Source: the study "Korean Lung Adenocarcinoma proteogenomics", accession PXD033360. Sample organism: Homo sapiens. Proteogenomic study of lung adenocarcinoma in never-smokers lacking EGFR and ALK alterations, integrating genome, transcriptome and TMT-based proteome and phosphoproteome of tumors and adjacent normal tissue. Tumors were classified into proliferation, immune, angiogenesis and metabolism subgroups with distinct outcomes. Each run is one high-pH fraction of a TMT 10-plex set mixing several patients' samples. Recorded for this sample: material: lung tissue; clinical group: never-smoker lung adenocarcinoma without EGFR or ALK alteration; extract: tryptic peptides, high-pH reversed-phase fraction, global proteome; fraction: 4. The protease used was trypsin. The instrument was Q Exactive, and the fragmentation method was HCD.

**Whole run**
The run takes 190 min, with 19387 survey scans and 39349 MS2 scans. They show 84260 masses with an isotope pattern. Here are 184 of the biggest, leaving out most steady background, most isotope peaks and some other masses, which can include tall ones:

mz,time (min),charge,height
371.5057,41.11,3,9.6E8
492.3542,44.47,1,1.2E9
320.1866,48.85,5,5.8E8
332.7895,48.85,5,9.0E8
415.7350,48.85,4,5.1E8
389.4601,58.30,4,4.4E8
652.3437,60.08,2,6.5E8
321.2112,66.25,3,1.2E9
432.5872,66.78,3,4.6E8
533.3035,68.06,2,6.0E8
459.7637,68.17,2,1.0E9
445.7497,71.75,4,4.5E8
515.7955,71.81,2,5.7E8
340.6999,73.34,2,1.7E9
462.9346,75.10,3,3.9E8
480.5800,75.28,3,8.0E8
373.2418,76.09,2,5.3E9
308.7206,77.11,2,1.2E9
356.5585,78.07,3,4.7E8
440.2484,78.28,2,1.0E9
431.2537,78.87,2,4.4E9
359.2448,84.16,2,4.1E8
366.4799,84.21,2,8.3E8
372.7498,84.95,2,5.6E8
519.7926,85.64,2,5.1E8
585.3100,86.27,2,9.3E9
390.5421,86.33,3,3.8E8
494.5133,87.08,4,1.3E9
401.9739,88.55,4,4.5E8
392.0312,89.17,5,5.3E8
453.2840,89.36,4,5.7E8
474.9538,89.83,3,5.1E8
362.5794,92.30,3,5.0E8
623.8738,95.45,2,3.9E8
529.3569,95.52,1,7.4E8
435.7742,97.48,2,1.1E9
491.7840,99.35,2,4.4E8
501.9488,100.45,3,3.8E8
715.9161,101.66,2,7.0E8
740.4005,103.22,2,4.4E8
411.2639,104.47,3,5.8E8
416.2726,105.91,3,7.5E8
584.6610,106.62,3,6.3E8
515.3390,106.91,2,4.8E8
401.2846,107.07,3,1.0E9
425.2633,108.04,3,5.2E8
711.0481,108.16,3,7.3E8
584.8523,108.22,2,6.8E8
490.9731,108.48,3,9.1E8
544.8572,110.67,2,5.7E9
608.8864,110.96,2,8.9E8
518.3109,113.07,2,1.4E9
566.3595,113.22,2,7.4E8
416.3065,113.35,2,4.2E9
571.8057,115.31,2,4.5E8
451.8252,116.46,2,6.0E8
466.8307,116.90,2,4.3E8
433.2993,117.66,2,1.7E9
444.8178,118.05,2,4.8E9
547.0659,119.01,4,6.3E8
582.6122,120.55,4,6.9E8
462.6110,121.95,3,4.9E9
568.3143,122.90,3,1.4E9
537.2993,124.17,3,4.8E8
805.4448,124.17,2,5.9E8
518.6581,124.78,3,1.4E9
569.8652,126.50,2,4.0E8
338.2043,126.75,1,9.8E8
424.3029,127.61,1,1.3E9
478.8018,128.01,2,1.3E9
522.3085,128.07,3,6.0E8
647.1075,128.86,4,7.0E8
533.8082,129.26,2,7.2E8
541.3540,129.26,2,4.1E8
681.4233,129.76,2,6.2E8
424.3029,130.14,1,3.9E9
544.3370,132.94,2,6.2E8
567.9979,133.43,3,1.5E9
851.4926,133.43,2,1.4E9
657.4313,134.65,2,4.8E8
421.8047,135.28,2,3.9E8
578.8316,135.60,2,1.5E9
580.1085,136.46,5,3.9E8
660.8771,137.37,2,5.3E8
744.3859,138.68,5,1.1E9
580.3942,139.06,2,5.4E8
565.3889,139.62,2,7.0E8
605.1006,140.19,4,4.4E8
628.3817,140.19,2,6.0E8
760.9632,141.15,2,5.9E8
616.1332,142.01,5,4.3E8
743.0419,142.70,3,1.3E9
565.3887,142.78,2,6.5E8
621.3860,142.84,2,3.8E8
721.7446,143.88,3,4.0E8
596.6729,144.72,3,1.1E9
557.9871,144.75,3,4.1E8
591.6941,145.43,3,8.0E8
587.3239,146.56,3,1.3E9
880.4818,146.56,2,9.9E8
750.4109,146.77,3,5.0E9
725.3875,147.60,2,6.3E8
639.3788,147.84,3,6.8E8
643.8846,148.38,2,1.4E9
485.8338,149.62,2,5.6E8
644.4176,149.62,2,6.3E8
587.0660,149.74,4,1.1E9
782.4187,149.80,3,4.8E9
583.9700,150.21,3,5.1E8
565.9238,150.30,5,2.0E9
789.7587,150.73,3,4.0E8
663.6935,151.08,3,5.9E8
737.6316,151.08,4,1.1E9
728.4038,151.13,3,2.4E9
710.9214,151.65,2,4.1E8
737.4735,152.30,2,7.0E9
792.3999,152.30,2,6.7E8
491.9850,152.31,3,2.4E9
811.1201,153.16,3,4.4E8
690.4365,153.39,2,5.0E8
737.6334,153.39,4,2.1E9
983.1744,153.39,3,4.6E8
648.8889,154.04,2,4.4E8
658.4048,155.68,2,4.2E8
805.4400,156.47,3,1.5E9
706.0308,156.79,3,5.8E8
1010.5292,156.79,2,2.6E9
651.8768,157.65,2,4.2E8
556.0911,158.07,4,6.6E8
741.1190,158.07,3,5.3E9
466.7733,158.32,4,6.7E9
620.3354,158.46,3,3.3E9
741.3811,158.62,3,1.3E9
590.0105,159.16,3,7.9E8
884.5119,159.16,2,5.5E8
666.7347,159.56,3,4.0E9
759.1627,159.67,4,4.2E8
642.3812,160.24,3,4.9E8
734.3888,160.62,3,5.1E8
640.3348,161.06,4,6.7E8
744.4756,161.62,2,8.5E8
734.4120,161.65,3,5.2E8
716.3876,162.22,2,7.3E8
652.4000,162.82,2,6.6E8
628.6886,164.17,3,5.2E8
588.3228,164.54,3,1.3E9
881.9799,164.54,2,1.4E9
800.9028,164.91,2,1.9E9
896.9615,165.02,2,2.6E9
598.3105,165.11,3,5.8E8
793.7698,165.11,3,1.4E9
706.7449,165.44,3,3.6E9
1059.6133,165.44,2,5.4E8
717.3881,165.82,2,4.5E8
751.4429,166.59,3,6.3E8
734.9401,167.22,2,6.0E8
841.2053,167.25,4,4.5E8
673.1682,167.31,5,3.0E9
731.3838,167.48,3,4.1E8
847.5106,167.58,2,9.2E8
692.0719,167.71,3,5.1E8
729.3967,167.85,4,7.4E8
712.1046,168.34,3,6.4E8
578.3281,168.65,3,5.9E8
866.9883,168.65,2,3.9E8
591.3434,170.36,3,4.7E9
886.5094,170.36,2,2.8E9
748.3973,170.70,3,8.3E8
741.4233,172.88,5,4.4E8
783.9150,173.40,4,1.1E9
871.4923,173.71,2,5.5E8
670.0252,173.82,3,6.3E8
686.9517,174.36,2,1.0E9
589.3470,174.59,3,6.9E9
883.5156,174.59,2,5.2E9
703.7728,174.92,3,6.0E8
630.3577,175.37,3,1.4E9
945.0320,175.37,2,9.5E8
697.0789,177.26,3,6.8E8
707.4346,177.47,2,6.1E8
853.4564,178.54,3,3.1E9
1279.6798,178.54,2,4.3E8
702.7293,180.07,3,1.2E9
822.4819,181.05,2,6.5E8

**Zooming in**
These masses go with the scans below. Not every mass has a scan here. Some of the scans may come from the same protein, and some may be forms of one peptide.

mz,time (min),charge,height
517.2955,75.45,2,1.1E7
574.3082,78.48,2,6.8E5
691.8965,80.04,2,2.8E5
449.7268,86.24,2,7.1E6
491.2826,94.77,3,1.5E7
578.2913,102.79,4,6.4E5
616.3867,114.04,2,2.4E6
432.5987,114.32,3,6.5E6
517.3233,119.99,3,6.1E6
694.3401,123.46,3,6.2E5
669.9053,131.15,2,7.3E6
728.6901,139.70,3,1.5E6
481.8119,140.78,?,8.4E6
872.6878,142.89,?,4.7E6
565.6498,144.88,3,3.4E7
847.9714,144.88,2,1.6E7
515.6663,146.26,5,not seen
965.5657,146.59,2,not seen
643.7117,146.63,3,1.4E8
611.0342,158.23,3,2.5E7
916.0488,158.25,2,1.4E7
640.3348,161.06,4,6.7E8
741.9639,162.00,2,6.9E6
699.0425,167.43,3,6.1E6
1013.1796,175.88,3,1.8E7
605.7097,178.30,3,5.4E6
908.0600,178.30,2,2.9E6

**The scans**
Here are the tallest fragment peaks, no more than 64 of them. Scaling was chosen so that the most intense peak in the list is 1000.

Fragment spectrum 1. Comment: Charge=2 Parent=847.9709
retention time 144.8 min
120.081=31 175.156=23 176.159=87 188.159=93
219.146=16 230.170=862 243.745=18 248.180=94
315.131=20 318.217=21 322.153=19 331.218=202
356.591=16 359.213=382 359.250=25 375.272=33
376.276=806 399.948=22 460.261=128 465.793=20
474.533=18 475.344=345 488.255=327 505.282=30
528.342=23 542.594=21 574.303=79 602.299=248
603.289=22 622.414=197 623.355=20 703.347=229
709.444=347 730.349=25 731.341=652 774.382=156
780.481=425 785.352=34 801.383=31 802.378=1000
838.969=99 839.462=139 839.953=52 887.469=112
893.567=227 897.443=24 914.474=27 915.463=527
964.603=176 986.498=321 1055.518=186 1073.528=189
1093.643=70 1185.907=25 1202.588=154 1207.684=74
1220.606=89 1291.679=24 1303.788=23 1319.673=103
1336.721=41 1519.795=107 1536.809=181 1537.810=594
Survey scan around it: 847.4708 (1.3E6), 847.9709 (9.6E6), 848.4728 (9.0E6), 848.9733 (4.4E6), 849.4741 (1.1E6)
Matched peaks:
ion	m/z
imm. F	120.081
cleaved tag	230.170
internal-NEA	315.131
a1	331.218
b1	359.213
y1-NH3	359.250
y1	376.276
a2	460.261
y2	475.344
b2	488.255
a3	574.303
b3	602.299
y3	622.414
a4	703.347
y4	709.444
b4	731.341
a5	774.382
y5	780.481
b5-NH3	785.352
b5	802.378
p-H2O++	838.969
p-NH3++	839.462
a6	887.469
y6	893.567
b6-H2O	897.443
b6	915.463
y7	964.603
b7	986.498
b8-H2O	1055.518
b8	1073.528
y8	1093.643
b9-H2O	1202.588
y9	1207.684
b9	1220.606
a10	1291.679
b10	1319.673
y10	1336.721
Suggested sequence: (+229.16)-EENEAIASFVK(+229.16) (confidence 99%)
Protein: Pulmonary surfactant-associated protein A1 (SFTPA1, Q8IWL2) (or a close relative)

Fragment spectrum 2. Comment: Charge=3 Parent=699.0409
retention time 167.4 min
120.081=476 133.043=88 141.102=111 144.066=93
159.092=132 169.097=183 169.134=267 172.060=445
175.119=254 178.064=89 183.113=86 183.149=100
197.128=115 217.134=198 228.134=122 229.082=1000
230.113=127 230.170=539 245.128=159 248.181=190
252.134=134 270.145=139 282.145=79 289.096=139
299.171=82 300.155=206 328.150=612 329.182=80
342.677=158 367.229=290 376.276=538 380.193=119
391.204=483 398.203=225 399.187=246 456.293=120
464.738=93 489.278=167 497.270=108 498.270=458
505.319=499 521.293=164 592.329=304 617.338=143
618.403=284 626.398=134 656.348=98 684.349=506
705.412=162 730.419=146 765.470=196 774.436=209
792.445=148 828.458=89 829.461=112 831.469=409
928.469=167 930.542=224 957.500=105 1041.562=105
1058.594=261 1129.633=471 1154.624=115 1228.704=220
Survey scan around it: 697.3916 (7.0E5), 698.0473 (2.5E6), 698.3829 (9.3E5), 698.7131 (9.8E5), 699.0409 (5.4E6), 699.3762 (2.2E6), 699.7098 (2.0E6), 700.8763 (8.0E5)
Matched peaks:
ion	m/z
imm. F	120.081
imm. C(cam)	133.043
imm. W	159.092
cleaved tag	230.170
b3++	342.677
b1	367.229
y1	376.276
b4++	391.204
b5++	464.738
b2	498.270
y2	505.319
y3	618.403
a3	656.348
b3	684.349
y4	765.470
b5	928.469
b6	1041.562
Suggested sequence: (+229.16)-HMWPFIC(+57.02)QFIEK(+229.16) selected as M+1 (confidence 99%)
Protein: Extended synaptotagmin-2 (ESYT2, A0FGR8)

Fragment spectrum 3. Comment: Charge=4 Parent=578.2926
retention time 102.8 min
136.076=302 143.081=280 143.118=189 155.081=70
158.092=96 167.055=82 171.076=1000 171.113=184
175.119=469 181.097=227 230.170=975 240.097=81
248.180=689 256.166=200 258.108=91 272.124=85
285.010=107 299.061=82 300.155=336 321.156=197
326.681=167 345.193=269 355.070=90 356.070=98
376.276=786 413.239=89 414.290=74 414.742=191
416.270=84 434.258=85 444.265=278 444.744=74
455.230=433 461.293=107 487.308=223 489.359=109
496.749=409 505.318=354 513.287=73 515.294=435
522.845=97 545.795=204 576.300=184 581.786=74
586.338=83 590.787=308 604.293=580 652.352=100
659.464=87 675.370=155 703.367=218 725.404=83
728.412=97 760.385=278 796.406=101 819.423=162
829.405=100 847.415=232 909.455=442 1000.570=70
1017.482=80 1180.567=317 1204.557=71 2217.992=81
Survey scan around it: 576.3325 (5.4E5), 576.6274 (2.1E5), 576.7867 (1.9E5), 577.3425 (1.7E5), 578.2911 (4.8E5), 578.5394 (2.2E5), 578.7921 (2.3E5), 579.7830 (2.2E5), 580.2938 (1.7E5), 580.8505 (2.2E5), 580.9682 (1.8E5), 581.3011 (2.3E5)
Matched peaks:
ion	m/z
y1-NH3	158.092
y1	175.119
cleaved tag	230.170
internal-GSP(+15.99)-H2O	240.097
internal-GSP(+15.99)	258.108
internal-P(+15.99)GT	272.124
y6++	326.681
b1	345.193
a2	416.270
b2	444.265
y9++	455.230
y10-H2O++	496.749
y5	515.294
a3	576.300
y12-H2O++	581.786
y12++	590.787
b3	604.293
y6	652.352
a4	675.370
b4	703.367
b5	760.385
y8	796.406
a6	819.423
b6-H2O	829.405
b6	847.415
y9	909.455
b8	1017.482
y12	1180.567
Suggested sequence: (+229.16)-DVC(+57.02)VGSP(+15.99)GIP(+15.99)GTP(+15.99)GSHGLP(+15.99)GR (confidence 40%)
Protein: Pulmonary surfactant-associated protein A1 (SFTPA1, Q8IWL2) (or a close relative), if the peptide is right

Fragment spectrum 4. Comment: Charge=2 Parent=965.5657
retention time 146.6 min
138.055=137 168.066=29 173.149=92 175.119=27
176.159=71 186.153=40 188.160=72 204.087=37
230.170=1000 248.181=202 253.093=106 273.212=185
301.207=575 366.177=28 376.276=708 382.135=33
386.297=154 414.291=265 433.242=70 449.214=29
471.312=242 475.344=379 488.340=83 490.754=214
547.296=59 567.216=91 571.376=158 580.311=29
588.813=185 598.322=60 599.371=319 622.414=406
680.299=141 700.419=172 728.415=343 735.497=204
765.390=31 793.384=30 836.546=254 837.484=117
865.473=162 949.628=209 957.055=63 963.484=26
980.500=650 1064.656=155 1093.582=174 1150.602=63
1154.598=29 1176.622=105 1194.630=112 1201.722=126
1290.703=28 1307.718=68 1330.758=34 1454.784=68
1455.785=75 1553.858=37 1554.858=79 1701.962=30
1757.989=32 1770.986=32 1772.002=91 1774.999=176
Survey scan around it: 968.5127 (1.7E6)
Matched peaks:
ion	m/z
cleaved tag	230.170
internal-HD	253.093
a1	273.212
b1	301.207
internal-HDI	366.177
y1	376.276
internal-EHD	382.135
a2	386.297
b2	414.291
b6++	433.242
b3	471.312
y2	475.344
b7++	490.754
b8++	547.296
a4	571.376
b9-H2O++	588.813
b4	599.371
y3	622.414
a5	700.419
b5	728.415
y4	735.497
y5	836.546
b6	865.473
y6	949.628
b7	980.500
y7	1064.656
b8	1093.582
b9-H2O	1176.622
b9	1194.630
y8	1201.722
b10	1307.718
y9	1330.758
b11	1454.784
b11 13C	1455.785
b12	1553.858
b12 13C	1554.858
Suggested sequence: (+229.16)-ALGQEHDITLFVK(+229.16) selected as M+1 (confidence 99%)
Protein: Chloride intracellular channel protein 6 (CLIC6, Q96NY7)

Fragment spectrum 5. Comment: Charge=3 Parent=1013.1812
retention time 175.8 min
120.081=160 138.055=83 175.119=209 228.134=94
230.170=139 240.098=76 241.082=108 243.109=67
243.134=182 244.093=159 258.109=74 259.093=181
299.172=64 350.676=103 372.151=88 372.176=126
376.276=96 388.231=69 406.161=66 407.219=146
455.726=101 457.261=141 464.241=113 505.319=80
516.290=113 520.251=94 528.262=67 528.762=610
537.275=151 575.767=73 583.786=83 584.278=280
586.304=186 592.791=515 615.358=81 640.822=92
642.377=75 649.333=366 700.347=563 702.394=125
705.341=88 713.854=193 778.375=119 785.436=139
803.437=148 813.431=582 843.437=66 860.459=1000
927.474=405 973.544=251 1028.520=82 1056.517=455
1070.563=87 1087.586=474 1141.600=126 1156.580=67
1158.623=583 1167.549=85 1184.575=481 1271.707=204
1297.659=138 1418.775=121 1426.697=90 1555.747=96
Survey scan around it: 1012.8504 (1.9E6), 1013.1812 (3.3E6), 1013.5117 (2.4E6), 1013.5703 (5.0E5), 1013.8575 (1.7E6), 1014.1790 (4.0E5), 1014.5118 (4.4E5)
Matched peaks:
ion	m/z
imm. F	120.081
y1	175.119
cleaved tag	230.170
internal-LAN	299.172
internal-NEQ	372.151
internal-LEE	372.176
y3	388.231
internal-EEF	406.161
b3-CH4SO	457.261
y4	516.290
b4-CH4SO	586.304
y5	615.358
b5-CH4SO	700.347
y6	702.394
y7	803.437
b6-CH4SO	813.431
y8-NH3	843.437
y8	860.459
b7-CH4SO	927.474
y9	973.544
b8-CH4SO	1056.517
y10-NH3	1070.563
y10	1087.586
y11-NH3	1141.600
y11	1158.623
b9-CH4SO	1184.575
y12	1271.707
b10-CH4SO	1297.659
y13	1418.775
b11-CH4SO	1426.697
b12-CH4SO	1555.747
Suggested sequence: (+229.16)-M(+15.99)GSENLNEQLEEFLANIGTSVQNVR (confidence 90%)
Protein: DCC-interacting protein 13-alpha (APPL1, Q9UKG1)

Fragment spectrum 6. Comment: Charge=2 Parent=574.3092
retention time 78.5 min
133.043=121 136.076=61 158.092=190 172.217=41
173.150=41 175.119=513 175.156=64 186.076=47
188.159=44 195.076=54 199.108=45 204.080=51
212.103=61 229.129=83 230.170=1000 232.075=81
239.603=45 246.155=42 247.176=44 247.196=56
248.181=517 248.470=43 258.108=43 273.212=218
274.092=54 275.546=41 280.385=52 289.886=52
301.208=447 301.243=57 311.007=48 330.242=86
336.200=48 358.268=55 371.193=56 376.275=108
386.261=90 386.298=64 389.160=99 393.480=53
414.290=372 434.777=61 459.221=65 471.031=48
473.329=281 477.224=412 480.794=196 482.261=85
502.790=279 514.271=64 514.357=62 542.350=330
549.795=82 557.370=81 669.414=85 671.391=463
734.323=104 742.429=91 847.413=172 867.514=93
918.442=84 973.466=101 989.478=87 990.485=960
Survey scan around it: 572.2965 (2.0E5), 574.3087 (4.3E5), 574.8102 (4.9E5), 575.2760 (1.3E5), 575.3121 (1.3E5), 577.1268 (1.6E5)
Matched peaks:
ion	m/z
imm. C(cam)	133.043
y1-NH3	158.092
y1	175.119
y2-NH3	229.129
cleaved tag	230.170
y2	246.155
a1	273.212
b1	301.208
internal-IQE	371.193
a2	386.298
y3-NH3	389.160
b2	414.290
y4	477.224
a3	514.357
b3	542.350
b4	671.391
y6	734.323
b5	742.429
y7	847.413
Suggested sequence: (+229.16)-AIQEAC(+57.02)AR (confidence 99%)
Protein: Pulmonary surfactant-associated protein A1 (SFTPA1, Q8IWL2) (or a close relative)

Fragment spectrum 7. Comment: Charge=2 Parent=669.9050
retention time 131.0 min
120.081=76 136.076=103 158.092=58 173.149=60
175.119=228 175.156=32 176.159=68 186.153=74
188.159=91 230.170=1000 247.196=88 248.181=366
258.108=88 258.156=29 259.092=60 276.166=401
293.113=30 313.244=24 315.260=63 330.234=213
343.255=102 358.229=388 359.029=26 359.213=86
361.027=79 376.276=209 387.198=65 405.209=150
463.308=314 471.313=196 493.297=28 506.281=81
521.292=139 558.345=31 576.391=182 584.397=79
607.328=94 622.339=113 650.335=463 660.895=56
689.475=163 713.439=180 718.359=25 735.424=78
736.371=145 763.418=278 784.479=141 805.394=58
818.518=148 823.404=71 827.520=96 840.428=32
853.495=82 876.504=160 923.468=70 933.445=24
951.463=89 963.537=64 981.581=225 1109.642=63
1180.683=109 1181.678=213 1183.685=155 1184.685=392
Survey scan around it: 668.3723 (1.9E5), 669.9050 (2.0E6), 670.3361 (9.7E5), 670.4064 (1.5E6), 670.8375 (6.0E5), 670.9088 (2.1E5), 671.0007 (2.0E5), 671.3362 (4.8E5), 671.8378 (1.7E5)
Matched peaks:
ion	m/z
imm. Y	136.076
cleaved tag	230.170
a1	330.234
b1	358.229
y1	376.276
y2	463.308
a2	493.297
b2	521.292
y3	576.391
a3	622.339
b3	650.335
p-H2O++	660.895
y4	689.475
a4	735.424
b4	763.418
y5	818.518
b5	876.504
b6	963.537
y6	981.581
Suggested sequence: (+229.16)-QYELLSK(+229.16) (confidence 99%)
Protein: Schlafen family member 5 (SLFN5, Q08AF3)

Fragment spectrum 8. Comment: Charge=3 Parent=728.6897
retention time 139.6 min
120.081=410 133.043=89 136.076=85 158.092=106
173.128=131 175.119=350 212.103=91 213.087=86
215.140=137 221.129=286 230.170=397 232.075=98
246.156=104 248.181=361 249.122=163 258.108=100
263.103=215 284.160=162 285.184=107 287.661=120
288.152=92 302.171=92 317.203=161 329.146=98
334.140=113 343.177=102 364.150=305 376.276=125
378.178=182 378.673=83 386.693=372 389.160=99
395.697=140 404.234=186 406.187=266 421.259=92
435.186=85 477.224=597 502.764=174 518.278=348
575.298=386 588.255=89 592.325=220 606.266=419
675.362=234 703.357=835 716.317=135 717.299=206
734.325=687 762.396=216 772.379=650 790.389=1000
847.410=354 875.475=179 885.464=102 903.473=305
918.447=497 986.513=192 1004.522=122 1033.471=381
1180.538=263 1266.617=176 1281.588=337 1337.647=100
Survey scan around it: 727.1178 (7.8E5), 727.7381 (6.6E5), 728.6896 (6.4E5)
Compared with scan 6, this peptide measures about 1036.44 Da heavier. Recurring here: scan 6's y1, y2, y4, y6 and y7. Shifted by that mass: that scan's b1 to 1337.647 (b11 here).
Matched peaks:
ion	m/z
imm. F	120.081
imm. C(cam)	133.043
y1-NH3	158.092
y1	175.119
internal-IT	215.140
internal-TF-CO	221.129
cleaved tag	230.170
internal-AC(+57.02)	232.075
y2	246.156
internal-TF	249.122
internal-QE	258.108
internal-FD	263.103
internal-SIT-H2O	284.160
internal-SIT	302.171
b1	317.203
internal-QEA	329.146
internal-FDA	334.140
internal-TFD	364.150
y3-NH3	389.160
b2	404.234
y3	406.187
internal-TFDA	435.186
y4	477.224
b3	518.278
b4	575.298
y5-H2O	588.255
y5	606.266
a5	675.362
b5	703.357
y6-H2O	716.317
y6-NH3	717.299
y6	734.325
a6	762.396
b6-H2O	772.379
b6	790.389
y7	847.410
a7	875.475
b7-H2O	885.464
b7	903.473
y8	918.447
b8-H2O	986.513
b8	1004.522
y9	1033.471
y10	1180.538
b10	1266.617
y11	1281.588
b11	1337.647
Suggested sequence: (+229.16)-SSNGQSITFDAIQEAC(+57.02)AR (confidence 99%)
Protein: Pulmonary surfactant-associated protein A1 (SFTPA1, Q8IWL2) (or a close relative)

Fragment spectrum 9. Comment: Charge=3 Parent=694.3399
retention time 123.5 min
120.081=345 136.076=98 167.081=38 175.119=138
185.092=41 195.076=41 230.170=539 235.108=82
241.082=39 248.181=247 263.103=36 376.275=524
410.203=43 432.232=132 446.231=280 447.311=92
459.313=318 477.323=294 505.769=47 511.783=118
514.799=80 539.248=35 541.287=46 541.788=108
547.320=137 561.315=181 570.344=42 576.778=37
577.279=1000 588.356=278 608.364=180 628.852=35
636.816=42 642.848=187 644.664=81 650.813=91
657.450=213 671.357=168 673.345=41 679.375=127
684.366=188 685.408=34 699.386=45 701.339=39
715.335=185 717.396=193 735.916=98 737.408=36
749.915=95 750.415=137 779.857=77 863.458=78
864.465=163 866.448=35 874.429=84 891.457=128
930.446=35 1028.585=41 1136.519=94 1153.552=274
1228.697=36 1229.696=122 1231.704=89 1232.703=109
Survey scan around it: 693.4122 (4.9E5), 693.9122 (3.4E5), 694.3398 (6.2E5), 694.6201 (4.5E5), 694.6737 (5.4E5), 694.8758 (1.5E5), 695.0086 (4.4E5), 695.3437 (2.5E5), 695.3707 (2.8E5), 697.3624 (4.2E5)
Matched peaks:
ion	m/z
imm. F	120.081
cleaved tag	230.170
y1	376.275
b6++	446.231
y2-CH4SO	459.313
b8++	577.279
y3-CH4SO	588.356
b9++	650.813
b10++	715.335
y4-CH4SO	717.396
b11++	779.857
a6	863.458
y5-CH4SO	864.465
b6-NH3	874.429
b6	891.457
b8-NH3	1136.519
b8	1153.552
Suggested sequence: (+229.16)-RMTGSEFDFEEM(+15.99)K(+229.16) (confidence 99%)
Protein: Rab GDP dissociation inhibitor beta (GDI2, P50395)

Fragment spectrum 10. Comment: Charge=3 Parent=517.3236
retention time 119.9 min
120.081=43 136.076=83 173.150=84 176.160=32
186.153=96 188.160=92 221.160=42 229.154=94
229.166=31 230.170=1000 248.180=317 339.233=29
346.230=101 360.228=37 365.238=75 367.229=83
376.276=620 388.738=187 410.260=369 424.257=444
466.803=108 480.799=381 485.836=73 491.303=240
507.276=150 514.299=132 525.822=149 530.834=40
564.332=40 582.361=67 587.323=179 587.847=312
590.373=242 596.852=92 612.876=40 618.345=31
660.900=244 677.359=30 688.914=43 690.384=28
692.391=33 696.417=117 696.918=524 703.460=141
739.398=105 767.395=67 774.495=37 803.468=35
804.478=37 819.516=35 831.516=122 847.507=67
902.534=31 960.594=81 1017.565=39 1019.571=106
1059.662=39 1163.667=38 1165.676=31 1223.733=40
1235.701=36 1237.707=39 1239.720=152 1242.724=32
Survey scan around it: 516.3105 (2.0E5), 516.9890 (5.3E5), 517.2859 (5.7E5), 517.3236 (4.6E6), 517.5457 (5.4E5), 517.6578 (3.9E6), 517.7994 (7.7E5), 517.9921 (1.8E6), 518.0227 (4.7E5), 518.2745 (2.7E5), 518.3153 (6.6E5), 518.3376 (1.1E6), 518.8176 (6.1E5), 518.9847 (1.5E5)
Matched peaks:
ion	m/z
cleaved tag	230.170
y1	376.276
b3++	424.257
b4++	480.799
y2	491.303
b6++	587.847
y3	590.373
y4	703.460
a3	819.516
b3	847.507
b4	960.594
b5	1059.662
Suggested sequence: (+229.16)-K(+229.16)EMLVDK(+229.16) (confidence 30%); else (+229.16)-K(+229.16)EMLDVK(+229.16) (confidence 30%)
These differ by one swap of neighbours.

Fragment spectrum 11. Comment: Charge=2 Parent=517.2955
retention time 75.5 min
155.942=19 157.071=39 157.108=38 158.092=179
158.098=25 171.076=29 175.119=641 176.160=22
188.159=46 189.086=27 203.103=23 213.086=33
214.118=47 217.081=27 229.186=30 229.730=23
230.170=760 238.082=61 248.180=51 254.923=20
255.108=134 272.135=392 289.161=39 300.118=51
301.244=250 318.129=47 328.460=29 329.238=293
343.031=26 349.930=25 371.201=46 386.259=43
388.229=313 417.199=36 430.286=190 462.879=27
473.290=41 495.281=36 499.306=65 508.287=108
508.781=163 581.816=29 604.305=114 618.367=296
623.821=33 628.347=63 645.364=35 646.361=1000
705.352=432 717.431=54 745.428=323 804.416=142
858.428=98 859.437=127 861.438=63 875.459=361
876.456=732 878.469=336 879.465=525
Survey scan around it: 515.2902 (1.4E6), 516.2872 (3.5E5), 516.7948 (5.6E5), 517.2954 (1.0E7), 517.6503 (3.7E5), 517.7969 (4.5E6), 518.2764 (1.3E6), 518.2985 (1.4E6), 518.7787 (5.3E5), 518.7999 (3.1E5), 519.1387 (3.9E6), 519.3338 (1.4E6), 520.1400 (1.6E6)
Matched peaks:
ion	m/z
y1-H2O	157.108
y1-NH3	158.092
internal-TS-H2O	171.076
y1	175.119
internal-TS	189.086
internal-VN	214.118
internal-SE	217.081
cleaved tag	230.170
y2-NH3	272.135
y2	289.161
internal-TSE-H2O	300.118
a1	301.244
internal-TSE	318.129
b1	329.238
y3-NH3	371.201
y3	388.229
internal-TSEV	417.199
b2	430.286
b3-H2O	499.306
p-H2O++	508.287
p-NH3++	508.781
y5	604.305
a4	618.367
b4-H2O	628.347
b4	646.361
y6	705.352
a5	717.431
b5	745.428
Suggested sequence: (+229.16)-VTSEVNR (confidence 90%)
Protein: Flotillin-2 (FLOT2, Q14254)

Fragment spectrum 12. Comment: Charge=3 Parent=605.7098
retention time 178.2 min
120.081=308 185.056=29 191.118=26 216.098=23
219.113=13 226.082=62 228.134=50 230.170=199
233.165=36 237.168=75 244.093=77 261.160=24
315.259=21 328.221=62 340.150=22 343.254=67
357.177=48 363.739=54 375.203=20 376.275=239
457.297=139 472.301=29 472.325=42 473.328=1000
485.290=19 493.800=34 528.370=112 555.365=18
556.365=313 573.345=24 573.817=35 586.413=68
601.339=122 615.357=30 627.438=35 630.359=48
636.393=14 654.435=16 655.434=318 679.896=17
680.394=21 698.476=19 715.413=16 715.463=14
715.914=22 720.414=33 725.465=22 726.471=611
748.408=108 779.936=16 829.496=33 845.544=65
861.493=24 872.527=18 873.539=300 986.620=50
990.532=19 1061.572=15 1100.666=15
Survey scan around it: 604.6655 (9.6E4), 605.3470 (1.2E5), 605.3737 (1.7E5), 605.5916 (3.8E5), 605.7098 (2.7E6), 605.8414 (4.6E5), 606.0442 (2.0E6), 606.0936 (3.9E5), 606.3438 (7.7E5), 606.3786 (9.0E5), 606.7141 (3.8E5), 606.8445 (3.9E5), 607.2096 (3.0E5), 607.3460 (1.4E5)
Matched peaks:
ion	m/z
imm. F	120.081
internal-AF-CO	191.118
internal-NE-CO	216.098
internal-AF	219.113
internal-NE-H2O	226.082
internal-LN	228.134
cleaved tag	230.170
internal-FL-CO	233.165
y2++	237.168
internal-NE	244.093
internal-FL	261.160
a1	315.259
b1	343.254
internal-LNE	357.177
internal-FLN	375.203
y1	376.275
b2	457.297
y2	473.328
a3	528.370
b3	556.365
y3	586.413
a4	627.438
b4	655.434
a5	698.476
b5	726.471
y5	829.496
a6	845.544
b6	873.539
b7	986.620
b8	1100.666
Suggested sequence: (+229.16)-LNVVAFLNELPK(+229.16) (confidence 99%)
Protein: Nuclear RNA export factor 1 (NXF1, Q9UBU9)
Further peaks fit a co-eluting peptide: (+229.16)-IEEFLEAVLC(+57.02)PPRYPK(+229.16), charge 4, m/z 605.59; its peaks: b2 472.301, b3 601.339, y3 636.393, b4 748.408, b5 861.493, b6 990.532, b7 1061.572

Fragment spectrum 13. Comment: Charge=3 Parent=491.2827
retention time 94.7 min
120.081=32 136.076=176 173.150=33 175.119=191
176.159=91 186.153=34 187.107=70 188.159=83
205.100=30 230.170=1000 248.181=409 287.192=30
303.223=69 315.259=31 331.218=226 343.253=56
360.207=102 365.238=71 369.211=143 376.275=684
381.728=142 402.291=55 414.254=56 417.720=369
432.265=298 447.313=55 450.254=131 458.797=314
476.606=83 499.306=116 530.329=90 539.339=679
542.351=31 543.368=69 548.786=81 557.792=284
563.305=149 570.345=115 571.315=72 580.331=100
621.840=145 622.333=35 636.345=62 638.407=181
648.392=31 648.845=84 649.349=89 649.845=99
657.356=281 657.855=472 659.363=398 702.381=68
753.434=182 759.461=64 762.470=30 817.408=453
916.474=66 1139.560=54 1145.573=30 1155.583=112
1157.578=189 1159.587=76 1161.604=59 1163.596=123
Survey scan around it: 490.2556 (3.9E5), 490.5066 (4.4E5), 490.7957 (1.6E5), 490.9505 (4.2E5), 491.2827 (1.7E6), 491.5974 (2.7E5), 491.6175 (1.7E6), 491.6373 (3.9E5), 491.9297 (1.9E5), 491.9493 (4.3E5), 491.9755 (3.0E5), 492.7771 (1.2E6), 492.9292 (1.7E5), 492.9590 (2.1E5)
Matched peaks:
ion	m/z
imm. Y	136.076
cleaved tag	230.170
a1	303.223
b1	331.218
b4++	360.207
y1	376.275
b2-H2O	414.254
b5++	417.720
b2	432.265
y2	539.339
b7++	548.786
b3	563.305
y7++	571.315
y3	638.407
b4-NH3	702.381
y4	753.434
b5-NH3	817.408
b6-NH3	916.474
Suggested sequence: (+229.16)-TTMRDVYK(+229.16) (confidence 99%)
Protein: Rab GDP dissociation inhibitor beta (GDI2, P50395)

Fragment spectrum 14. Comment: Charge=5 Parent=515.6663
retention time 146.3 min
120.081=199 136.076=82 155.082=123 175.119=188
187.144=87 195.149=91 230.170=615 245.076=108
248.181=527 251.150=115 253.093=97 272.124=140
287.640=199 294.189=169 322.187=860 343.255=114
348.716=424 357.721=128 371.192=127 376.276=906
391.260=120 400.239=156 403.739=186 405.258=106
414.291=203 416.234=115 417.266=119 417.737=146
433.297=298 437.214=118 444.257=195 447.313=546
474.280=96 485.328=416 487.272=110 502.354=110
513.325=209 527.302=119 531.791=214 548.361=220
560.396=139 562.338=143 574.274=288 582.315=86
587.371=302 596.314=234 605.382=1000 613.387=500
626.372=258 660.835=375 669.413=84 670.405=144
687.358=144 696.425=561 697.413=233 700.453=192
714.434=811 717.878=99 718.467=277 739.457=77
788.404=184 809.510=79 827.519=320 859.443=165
Matched peaks:
ion	m/z
imm. F	120.081
y1	175.119
cleaved tag	230.170
y4++	287.640
y2	322.187
b2	400.239
y3	437.214
y4	574.274
y5	687.358
y6	788.404
y7	859.443
Suggested sequence: (+229.16)-GP(+15.99)P(+15.99)GLPAHLDEELQATLHDFR (confidence 35%)
Protein: Pulmonary surfactant-associated protein A1 (SFTPA1, Q8IWL2) (or a close relative), if the peptide is right

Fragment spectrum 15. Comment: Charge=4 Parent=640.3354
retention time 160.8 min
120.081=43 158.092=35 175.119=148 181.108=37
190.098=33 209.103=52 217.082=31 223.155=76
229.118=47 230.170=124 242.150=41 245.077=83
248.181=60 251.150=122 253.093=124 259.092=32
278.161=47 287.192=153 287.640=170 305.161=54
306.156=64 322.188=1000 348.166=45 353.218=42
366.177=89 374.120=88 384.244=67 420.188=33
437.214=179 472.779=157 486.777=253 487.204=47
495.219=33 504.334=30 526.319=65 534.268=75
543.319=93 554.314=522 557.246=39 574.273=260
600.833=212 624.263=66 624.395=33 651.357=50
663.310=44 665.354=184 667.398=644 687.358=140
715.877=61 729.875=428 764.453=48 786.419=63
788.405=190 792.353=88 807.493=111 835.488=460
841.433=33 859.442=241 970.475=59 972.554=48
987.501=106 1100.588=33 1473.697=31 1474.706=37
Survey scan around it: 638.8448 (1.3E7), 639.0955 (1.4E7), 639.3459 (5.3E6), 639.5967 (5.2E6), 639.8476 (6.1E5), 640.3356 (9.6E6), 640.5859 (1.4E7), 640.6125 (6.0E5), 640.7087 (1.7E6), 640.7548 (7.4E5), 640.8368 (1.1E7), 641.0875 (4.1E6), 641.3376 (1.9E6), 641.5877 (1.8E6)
Matched peaks:
ion	m/z
imm. F	120.081
y1-NH3	158.092
y1	175.119
internal-AH-CO	181.108
internal-AH	209.103
internal-DE-CO	217.082
internal-HL-CO	223.155
internal-LD	229.118
cleaved tag	230.170
internal-LQ	242.150
internal-DE	245.077
internal-HL	251.150
internal-HD	253.093
internal-EE	259.092
b1	287.192
y4++	287.640
y2-NH3	305.161
internal-PAH	306.156
y2	322.188
internal-HLD	366.177
internal-DEE	374.120
b2	384.244
y3-NH3	420.188
y3	437.214
b8++	486.777
internal-LDEE	487.204
internal-HLDE	495.219
a4	526.319
internal-PAHLD	534.268
b9++	543.319
b4	554.314
y4-NH3	557.246
y4	574.273
b10++	600.833
internal-PAHLDE	663.310
b11++	665.354
b5	667.398
y5	687.358
b12++	729.875
b6	764.453
b13++	786.419
y6	788.405
a7	807.493
b7	835.488
y7-H2O	841.433
y7	859.442
y8-NH3	970.475
b8	972.554
y8	987.501
y9	1100.588
y12	1473.697
y12 13C	1474.706
Suggested sequence: (+229.16)-GPP(+15.99)GLPAHLDEELQATLHDFR (confidence 75%)
Protein: Pulmonary surfactant-associated protein A1 (SFTPA1, Q8IWL2) (or a close relative), if the peptide is right

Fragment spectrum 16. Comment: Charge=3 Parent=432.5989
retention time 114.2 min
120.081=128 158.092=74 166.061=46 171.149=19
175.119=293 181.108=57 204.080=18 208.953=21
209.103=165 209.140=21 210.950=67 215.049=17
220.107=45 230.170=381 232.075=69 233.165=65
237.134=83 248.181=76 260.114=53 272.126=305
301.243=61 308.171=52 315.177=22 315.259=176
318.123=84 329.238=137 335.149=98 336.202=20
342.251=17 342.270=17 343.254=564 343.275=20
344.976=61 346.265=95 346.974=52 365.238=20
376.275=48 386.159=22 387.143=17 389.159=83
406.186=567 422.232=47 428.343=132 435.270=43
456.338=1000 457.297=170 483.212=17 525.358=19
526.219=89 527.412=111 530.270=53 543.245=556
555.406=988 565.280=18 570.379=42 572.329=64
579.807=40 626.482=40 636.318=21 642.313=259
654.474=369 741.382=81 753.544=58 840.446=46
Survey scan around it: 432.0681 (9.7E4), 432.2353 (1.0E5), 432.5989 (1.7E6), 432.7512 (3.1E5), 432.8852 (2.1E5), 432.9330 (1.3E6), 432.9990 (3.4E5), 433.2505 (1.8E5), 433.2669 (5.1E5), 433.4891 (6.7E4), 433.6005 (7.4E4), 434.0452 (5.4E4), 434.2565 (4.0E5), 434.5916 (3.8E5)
Matched peaks:
ion	m/z
y1-NH3	158.092
y1	175.119
internal-HA-CO	181.108
internal-AC(+57.02)-CO	204.080
internal-HA	209.103
internal-VH-CO	209.140
cleaved tag	230.170
internal-AC(+57.02)	232.075
internal-VH	237.134
y4++	272.126
internal-VHA	308.171
a1	315.259
y2-NH3	318.123
y2	335.149
internal-VVH	336.202
b1	343.254
y3-NH3	389.159
y3	406.186
a2	428.343
internal-VVVH	435.270
b2	456.338
y4-NH3	526.219
a3	527.412
y4	543.245
b3	555.406
a4	626.482
y5	642.313
b4	654.474
y6	741.382
b5	753.544
y7	840.446
Suggested sequence: (+229.16)-LIVVVHAC(+57.02)R (confidence 99%)
Protein: Extended synaptotagmin-2 (ESYT2, A0FGR8)

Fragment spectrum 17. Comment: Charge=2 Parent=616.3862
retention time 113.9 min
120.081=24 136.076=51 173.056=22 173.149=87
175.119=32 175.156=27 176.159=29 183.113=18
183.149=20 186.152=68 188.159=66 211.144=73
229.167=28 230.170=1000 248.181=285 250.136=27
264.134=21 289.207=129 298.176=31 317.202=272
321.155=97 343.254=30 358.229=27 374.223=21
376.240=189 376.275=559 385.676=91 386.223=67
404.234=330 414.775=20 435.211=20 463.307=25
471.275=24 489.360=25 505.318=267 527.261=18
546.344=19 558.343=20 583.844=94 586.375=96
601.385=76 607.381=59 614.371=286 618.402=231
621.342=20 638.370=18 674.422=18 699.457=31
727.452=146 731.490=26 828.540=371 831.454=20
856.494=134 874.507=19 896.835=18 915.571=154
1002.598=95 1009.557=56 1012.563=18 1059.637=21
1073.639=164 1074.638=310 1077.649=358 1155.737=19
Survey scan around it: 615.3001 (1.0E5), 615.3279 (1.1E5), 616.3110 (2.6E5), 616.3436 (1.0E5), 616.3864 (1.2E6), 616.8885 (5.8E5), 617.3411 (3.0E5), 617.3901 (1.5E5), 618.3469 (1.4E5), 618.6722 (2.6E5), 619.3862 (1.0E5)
Matched peaks:
ion	m/z
internal-PL-CO	183.149
internal-PL	211.144
cleaved tag	230.170
a1	289.207
internal-SPL	298.176
b1	317.202
a2	376.240
y1	376.275
b2-H2O	386.223
b2	404.234
y5++	414.775
y2	505.318
a4	586.375
p-H2O++	607.381
b4	614.371
y3	618.402
a5	699.457
b5	727.452
y4	731.490
y5	828.540
b6	856.494
y6	915.571
Suggested sequence: (+229.16)-SSPLIEK(+229.16) (confidence 99%)
Protein: CapZ-interacting protein (RCSD1, Q6JBY9) (or a close relative)

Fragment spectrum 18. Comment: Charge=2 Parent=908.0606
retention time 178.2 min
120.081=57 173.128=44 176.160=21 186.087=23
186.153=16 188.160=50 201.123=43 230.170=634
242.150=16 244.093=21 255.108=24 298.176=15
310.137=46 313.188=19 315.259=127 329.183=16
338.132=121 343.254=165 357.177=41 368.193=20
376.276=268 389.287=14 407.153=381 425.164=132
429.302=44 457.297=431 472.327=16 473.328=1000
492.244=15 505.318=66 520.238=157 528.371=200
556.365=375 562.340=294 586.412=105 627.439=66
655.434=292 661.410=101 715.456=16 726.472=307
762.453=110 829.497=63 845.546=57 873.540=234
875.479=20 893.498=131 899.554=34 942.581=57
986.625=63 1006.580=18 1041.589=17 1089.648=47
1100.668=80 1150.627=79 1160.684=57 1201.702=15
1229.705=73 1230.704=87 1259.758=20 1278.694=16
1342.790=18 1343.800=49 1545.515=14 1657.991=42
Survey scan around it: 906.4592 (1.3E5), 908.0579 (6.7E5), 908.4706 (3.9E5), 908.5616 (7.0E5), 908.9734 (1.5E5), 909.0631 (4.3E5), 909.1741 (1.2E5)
Same neutral mass as scan 12, at another charge and at about the same time. Shared peaks include scan 12's b5, b6, b7, b8, y1, y2, y3 and y5.
Matched peaks:
ion	m/z
imm. F	120.081
cleaved tag	230.170
internal-NE	244.093
internal-NVV	313.188
a1	315.259
b1	343.254
internal-LNE	357.177
y1	376.276
a2	429.302
b2	457.297
y2	473.328
a3	528.371
b3	556.365
y3	586.412
a4	627.439
b4	655.434
y4	715.456
b5	726.472
y5	829.497
a6	845.546
b6	873.540
p-NH3++	899.554
y6	942.581
b7	986.625
y7	1089.648
b8	1100.668
y8	1160.684
b9	1229.705
b9 13C	1230.704
y9	1259.758
b10	1342.790
Suggested sequence: (+229.16)-LNVVAFLNELPK(+229.16) (confidence 99%)
Protein: Nuclear RNA export factor 1 (NXF1, Q9UBU9)

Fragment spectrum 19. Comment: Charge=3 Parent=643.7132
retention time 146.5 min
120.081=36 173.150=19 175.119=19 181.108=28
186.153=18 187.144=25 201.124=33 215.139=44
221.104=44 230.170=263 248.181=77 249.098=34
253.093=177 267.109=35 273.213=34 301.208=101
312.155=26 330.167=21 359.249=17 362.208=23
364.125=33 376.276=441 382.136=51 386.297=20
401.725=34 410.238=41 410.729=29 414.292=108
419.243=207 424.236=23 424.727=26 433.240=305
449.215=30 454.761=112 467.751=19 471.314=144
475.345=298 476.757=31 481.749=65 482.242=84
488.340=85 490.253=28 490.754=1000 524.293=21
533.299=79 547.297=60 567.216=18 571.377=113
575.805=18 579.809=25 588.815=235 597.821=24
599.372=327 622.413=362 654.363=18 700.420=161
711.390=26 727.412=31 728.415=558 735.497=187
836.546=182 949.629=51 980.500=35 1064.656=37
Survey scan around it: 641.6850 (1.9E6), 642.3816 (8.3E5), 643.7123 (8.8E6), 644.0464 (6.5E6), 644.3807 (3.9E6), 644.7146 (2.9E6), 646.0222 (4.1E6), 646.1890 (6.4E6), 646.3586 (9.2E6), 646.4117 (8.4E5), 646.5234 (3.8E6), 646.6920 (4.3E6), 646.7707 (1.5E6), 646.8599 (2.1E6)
Matched peaks:
ion	m/z
imm. F	120.081
internal-IT-CO	187.144
internal-IT	215.139
cleaved tag	230.170
internal-EH-H2O	249.098
internal-HD	253.093
internal-EH	267.109
a1	273.213
b1	301.208
internal-DIT-H2O	312.155
internal-DIT	330.167
y1-NH3	359.249
internal-TLF	362.208
internal-EHD-H2O	364.125
y1	376.276
internal-EHD	382.136
a2	386.297
b2	414.292
b6-H2O++	424.236
b6-NH3++	424.727
b6++	433.240
b3	471.314
y2	475.345
b7-H2O++	481.749
b7-NH3++	482.242
b7++	490.754
b8++	547.297
a4	571.377
b9-H2O++	588.815
b9++	597.821
b4	599.372
y3	622.413
b10++	654.363
a5	700.420
b5-NH3	711.390
b5	728.415
y4	735.497
y5	836.546
y6	949.629
b7	980.500
y7	1064.656
Suggested sequence: (+229.16)-ALGQEHDITLFVK(+229.16) (confidence 99%)
Protein: Chloride intracellular channel protein 6 (CLIC6, Q96NY7)

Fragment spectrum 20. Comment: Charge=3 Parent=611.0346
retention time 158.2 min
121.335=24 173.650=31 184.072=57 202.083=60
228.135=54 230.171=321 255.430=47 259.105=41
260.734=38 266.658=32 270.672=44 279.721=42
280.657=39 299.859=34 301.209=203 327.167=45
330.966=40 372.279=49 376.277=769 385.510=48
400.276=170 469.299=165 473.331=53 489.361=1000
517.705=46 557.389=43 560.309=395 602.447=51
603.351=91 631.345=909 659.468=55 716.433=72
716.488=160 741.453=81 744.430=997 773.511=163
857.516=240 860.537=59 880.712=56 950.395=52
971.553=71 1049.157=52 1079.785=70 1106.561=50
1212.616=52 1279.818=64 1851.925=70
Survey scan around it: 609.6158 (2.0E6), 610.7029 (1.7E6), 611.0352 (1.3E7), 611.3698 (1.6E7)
Matched peaks:
ion	m/z
internal-NS-H2O	184.072
internal-NS	202.083
internal-LN	228.135
cleaved tag	230.171
internal-NSG	259.105
b1	301.209
a2	372.279
y1	376.277
b2	400.276
y2	489.361
b3	560.309
y3	602.447
a4	603.351
b4	631.345
y4	659.468
a5	716.433
y5	716.488
b5	744.430
y6	773.511
b6	857.516
y7	860.537
b7	971.553
b11-NH3	1212.616
Suggested sequence: (+229.16)-AVC(+57.02)ALLNSGGGIIK(+229.16) (confidence 99%)
Protein: Schlafen family member 5 (SLFN5, Q08AF3)

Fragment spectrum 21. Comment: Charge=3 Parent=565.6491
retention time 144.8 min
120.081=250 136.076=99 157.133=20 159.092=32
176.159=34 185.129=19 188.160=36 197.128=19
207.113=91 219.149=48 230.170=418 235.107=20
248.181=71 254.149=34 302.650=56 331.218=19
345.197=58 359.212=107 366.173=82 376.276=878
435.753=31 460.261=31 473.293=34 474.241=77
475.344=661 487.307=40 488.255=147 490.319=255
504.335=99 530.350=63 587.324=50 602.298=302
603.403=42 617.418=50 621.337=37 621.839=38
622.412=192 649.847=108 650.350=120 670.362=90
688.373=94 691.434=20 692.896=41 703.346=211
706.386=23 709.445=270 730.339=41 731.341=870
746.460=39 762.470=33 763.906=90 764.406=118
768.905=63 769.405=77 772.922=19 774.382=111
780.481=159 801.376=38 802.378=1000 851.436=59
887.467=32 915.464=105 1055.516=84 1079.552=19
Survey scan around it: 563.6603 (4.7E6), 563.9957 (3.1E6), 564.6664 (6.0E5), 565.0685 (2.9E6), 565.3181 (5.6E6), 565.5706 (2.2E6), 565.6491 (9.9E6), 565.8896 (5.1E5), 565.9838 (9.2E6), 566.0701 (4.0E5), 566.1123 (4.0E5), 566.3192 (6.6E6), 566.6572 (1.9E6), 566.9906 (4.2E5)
Same neutral mass as scan 1, at another charge and at about the same time. Shared peaks include that scan's b4, b5, b6, y1, y2, y3, y4 and y5.
Matched peaks:
ion	m/z
imm. F	120.081
internal-AI-CO	157.133
internal-AI	185.129
internal-SF-CO	207.113
cleaved tag	230.170
internal-SF	235.107
a1	331.218
b1	359.212
y1	376.276
a2	460.261
y2	475.344
b2	488.255
b3	602.298
y3	622.412
y4-H2O	691.434
a4	703.346
y4	709.445
b4	731.341
y5-H2O	762.470
a5	774.382
y5	780.481
b5	802.378
a6	887.467
b6	915.464
b8-H2O	1055.516
Suggested sequence: (+229.16)-EENEAIASFVK(+229.16) (confidence 99%)
Protein: Pulmonary surfactant-associated protein A1 (SFTPA1, Q8IWL2) (or a close relative)

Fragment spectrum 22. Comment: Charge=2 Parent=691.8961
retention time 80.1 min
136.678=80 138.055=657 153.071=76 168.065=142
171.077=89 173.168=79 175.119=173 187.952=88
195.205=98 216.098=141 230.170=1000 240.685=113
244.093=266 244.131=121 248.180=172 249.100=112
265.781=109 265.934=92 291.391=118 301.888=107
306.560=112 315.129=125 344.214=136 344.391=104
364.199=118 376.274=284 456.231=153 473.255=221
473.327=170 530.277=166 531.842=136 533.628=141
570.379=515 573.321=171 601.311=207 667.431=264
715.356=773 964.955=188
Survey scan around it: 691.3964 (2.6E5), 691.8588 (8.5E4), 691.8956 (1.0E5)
Matched peaks:
ion	m/z
cleaved tag	230.170
internal-EGAG	315.129
b1	344.214
y1	376.274
b2-NH3	456.231
b2	473.255
y2	473.327
b3	530.277
y3	570.379
a4	573.321
b4	601.311
y4	667.431
b6	715.356
Suggested sequence: (+229.16)-NEGAGGPPPK(+229.16) selected as M+1 (confidence 99%)
Protein: MICAL-like protein 2 (MICALL2, Q8IY33)

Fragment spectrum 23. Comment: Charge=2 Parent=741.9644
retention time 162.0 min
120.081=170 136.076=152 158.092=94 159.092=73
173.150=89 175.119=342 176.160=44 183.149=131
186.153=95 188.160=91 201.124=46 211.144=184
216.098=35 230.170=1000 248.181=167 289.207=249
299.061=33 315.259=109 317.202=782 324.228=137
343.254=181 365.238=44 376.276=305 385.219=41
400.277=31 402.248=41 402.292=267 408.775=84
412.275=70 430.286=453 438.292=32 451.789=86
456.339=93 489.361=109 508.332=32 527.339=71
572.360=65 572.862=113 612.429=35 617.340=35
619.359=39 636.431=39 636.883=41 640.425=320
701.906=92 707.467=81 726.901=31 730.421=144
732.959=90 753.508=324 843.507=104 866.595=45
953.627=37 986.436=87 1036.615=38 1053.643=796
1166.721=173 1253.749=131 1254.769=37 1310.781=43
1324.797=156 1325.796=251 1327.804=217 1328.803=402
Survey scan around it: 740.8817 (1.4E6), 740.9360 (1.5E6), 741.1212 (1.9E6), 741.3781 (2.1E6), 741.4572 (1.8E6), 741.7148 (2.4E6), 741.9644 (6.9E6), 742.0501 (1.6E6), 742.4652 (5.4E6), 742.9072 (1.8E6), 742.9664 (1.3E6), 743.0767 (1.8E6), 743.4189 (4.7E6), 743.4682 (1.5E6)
Matched peaks:
ion	m/z
y1-NH3	158.092
y1	175.119
internal-LP-CO	183.149
internal-LS	201.124
internal-LP	211.144
internal-SQ	216.098
cleaved tag	230.170
a1	289.207
b1	317.202
internal-LPL	324.228
y4-NH3	385.219
y4	402.248
a2	402.292
b2-H2O	412.275
b2	430.286
b3	527.339
a4	612.429
y6	617.340
b4	640.425
y7	730.421
p-H2O++	732.959
b5	753.508
y8	843.507
b6	866.595
b7	953.627
y10-NH3	1036.615
y10	1053.643
y11	1166.721
Suggested sequence: (+229.16)-SLPLLLSQAGVR (confidence 99%)
Protein: N-sulphoglucosamine sulphohydrolase (SGSH, P51688)

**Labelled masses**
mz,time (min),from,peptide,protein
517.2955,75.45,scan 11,(+229.16)-VTSEVNR,FLOT2
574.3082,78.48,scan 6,(+229.16)-AIQEAC(+57.02)AR,SFTPA1 (or a close relative)
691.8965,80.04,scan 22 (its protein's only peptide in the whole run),(+229.16)-NEGAGGPPPK(+229.16) selected as M+1,MICALL2 (rests on one peptide)
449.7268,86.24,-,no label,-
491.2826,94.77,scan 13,(+229.16)-TTMRDVYK(+229.16),GDI2
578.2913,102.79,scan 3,(+229.16)-DVC(+57.02)VGSP(+15.99)GIP(+15.99)GTP(+15.99)GSHGLP(+15.99)GR (only a guess),"SFTPA1 (or a close relative), if the peptide is right"
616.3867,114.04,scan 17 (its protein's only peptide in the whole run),(+229.16)-SSPLIEK(+229.16),RCSD1 (or a close relative) (rests on one peptide)
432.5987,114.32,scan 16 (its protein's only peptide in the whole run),(+229.16)-LIVVVHAC(+57.02)R,ESYT2 (rests on one peptide)
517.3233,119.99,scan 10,(+229.16)-K(+229.16)EMLVDK(+229.16) (only a guess),-
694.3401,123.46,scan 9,(+229.16)-RMTGSEFDFEEM(+15.99)K(+229.16),GDI2
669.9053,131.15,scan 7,(+229.16)-QYELLSK(+229.16),SLFN5
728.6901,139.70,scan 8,(+229.16)-SSNGQSITFDAIQEAC(+57.02)AR,SFTPA1 (or a close relative)
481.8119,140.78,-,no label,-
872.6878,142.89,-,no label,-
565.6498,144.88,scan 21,(+229.16)-EENEAIASFVK(+229.16),SFTPA1 (or a close relative)
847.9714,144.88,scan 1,(+229.16)-EENEAIASFVK(+229.16),SFTPA1 (or a close relative)
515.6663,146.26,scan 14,(+229.16)-GP(+15.99)P(+15.99)GLPAHLDEELQATLHDFR (only a guess),"SFTPA1 (or a close relative), if the peptide is right"
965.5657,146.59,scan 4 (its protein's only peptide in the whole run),(+229.16)-ALGQEHDITLFVK(+229.16) selected as M+1,CLIC6 (rests on one peptide)
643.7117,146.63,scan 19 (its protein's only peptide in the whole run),(+229.16)-ALGQEHDITLFVK(+229.16),CLIC6 (rests on one peptide)
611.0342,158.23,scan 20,(+229.16)-AVC(+57.02)ALLNSGGGIIK(+229.16),SLFN5
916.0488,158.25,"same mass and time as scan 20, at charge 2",(+229.16)-AVC(+57.02)ALLNSGGGIIK(+229.16),SLFN5
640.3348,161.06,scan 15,(+229.16)-GPP(+15.99)GLPAHLDEELQATLHDFR (uncertain),"SFTPA1 (or a close relative), if the peptide is right"
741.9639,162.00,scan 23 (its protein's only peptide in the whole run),(+229.16)-SLPLLLSQAGVR,SGSH (rests on one peptide)
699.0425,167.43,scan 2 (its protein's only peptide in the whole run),(+229.16)-HMWPFIC(+57.02)QFIEK(+229.16) selected as M+1,ESYT2 (rests on one peptide)
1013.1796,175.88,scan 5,(+229.16)-M(+15.99)GSENLNEQLEEFLANIGTSVQNVR,APPL1
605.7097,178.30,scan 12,(+229.16)-LNVVAFLNELPK(+229.16),NXF1
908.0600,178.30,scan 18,(+229.16)-LNVVAFLNELPK(+229.16),NXF1

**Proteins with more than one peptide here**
- Scans 1, 6, 8 and 21: 3 peptides of Pulmonary surfactant-associated protein A1 (SFTPA1, Q8IWL2). These scans cover residues 140-157 and 169-179 of its 248 residues. Each could also come from a close relative. Scans 3, 14 and 15 may belong here too.
- Scans 2 and 16: 2 peptides of Extended synaptotagmin-2 (ESYT2, A0FGR8). These scans cover residues 204-215 and 803-811 of its 921 residues.
- Scans 7 and 20: 2 peptides of Schlafen family member 5 (SLFN5, Q08AF3). These scans cover residues 46-59 and 560-566 of its 891 residues.
- Scans 9 and 13: 2 peptides of Rab GDP dissociation inhibitor beta (GDI2, P50395). These scans cover residues 166-173 and 423-435 of its 445 residues.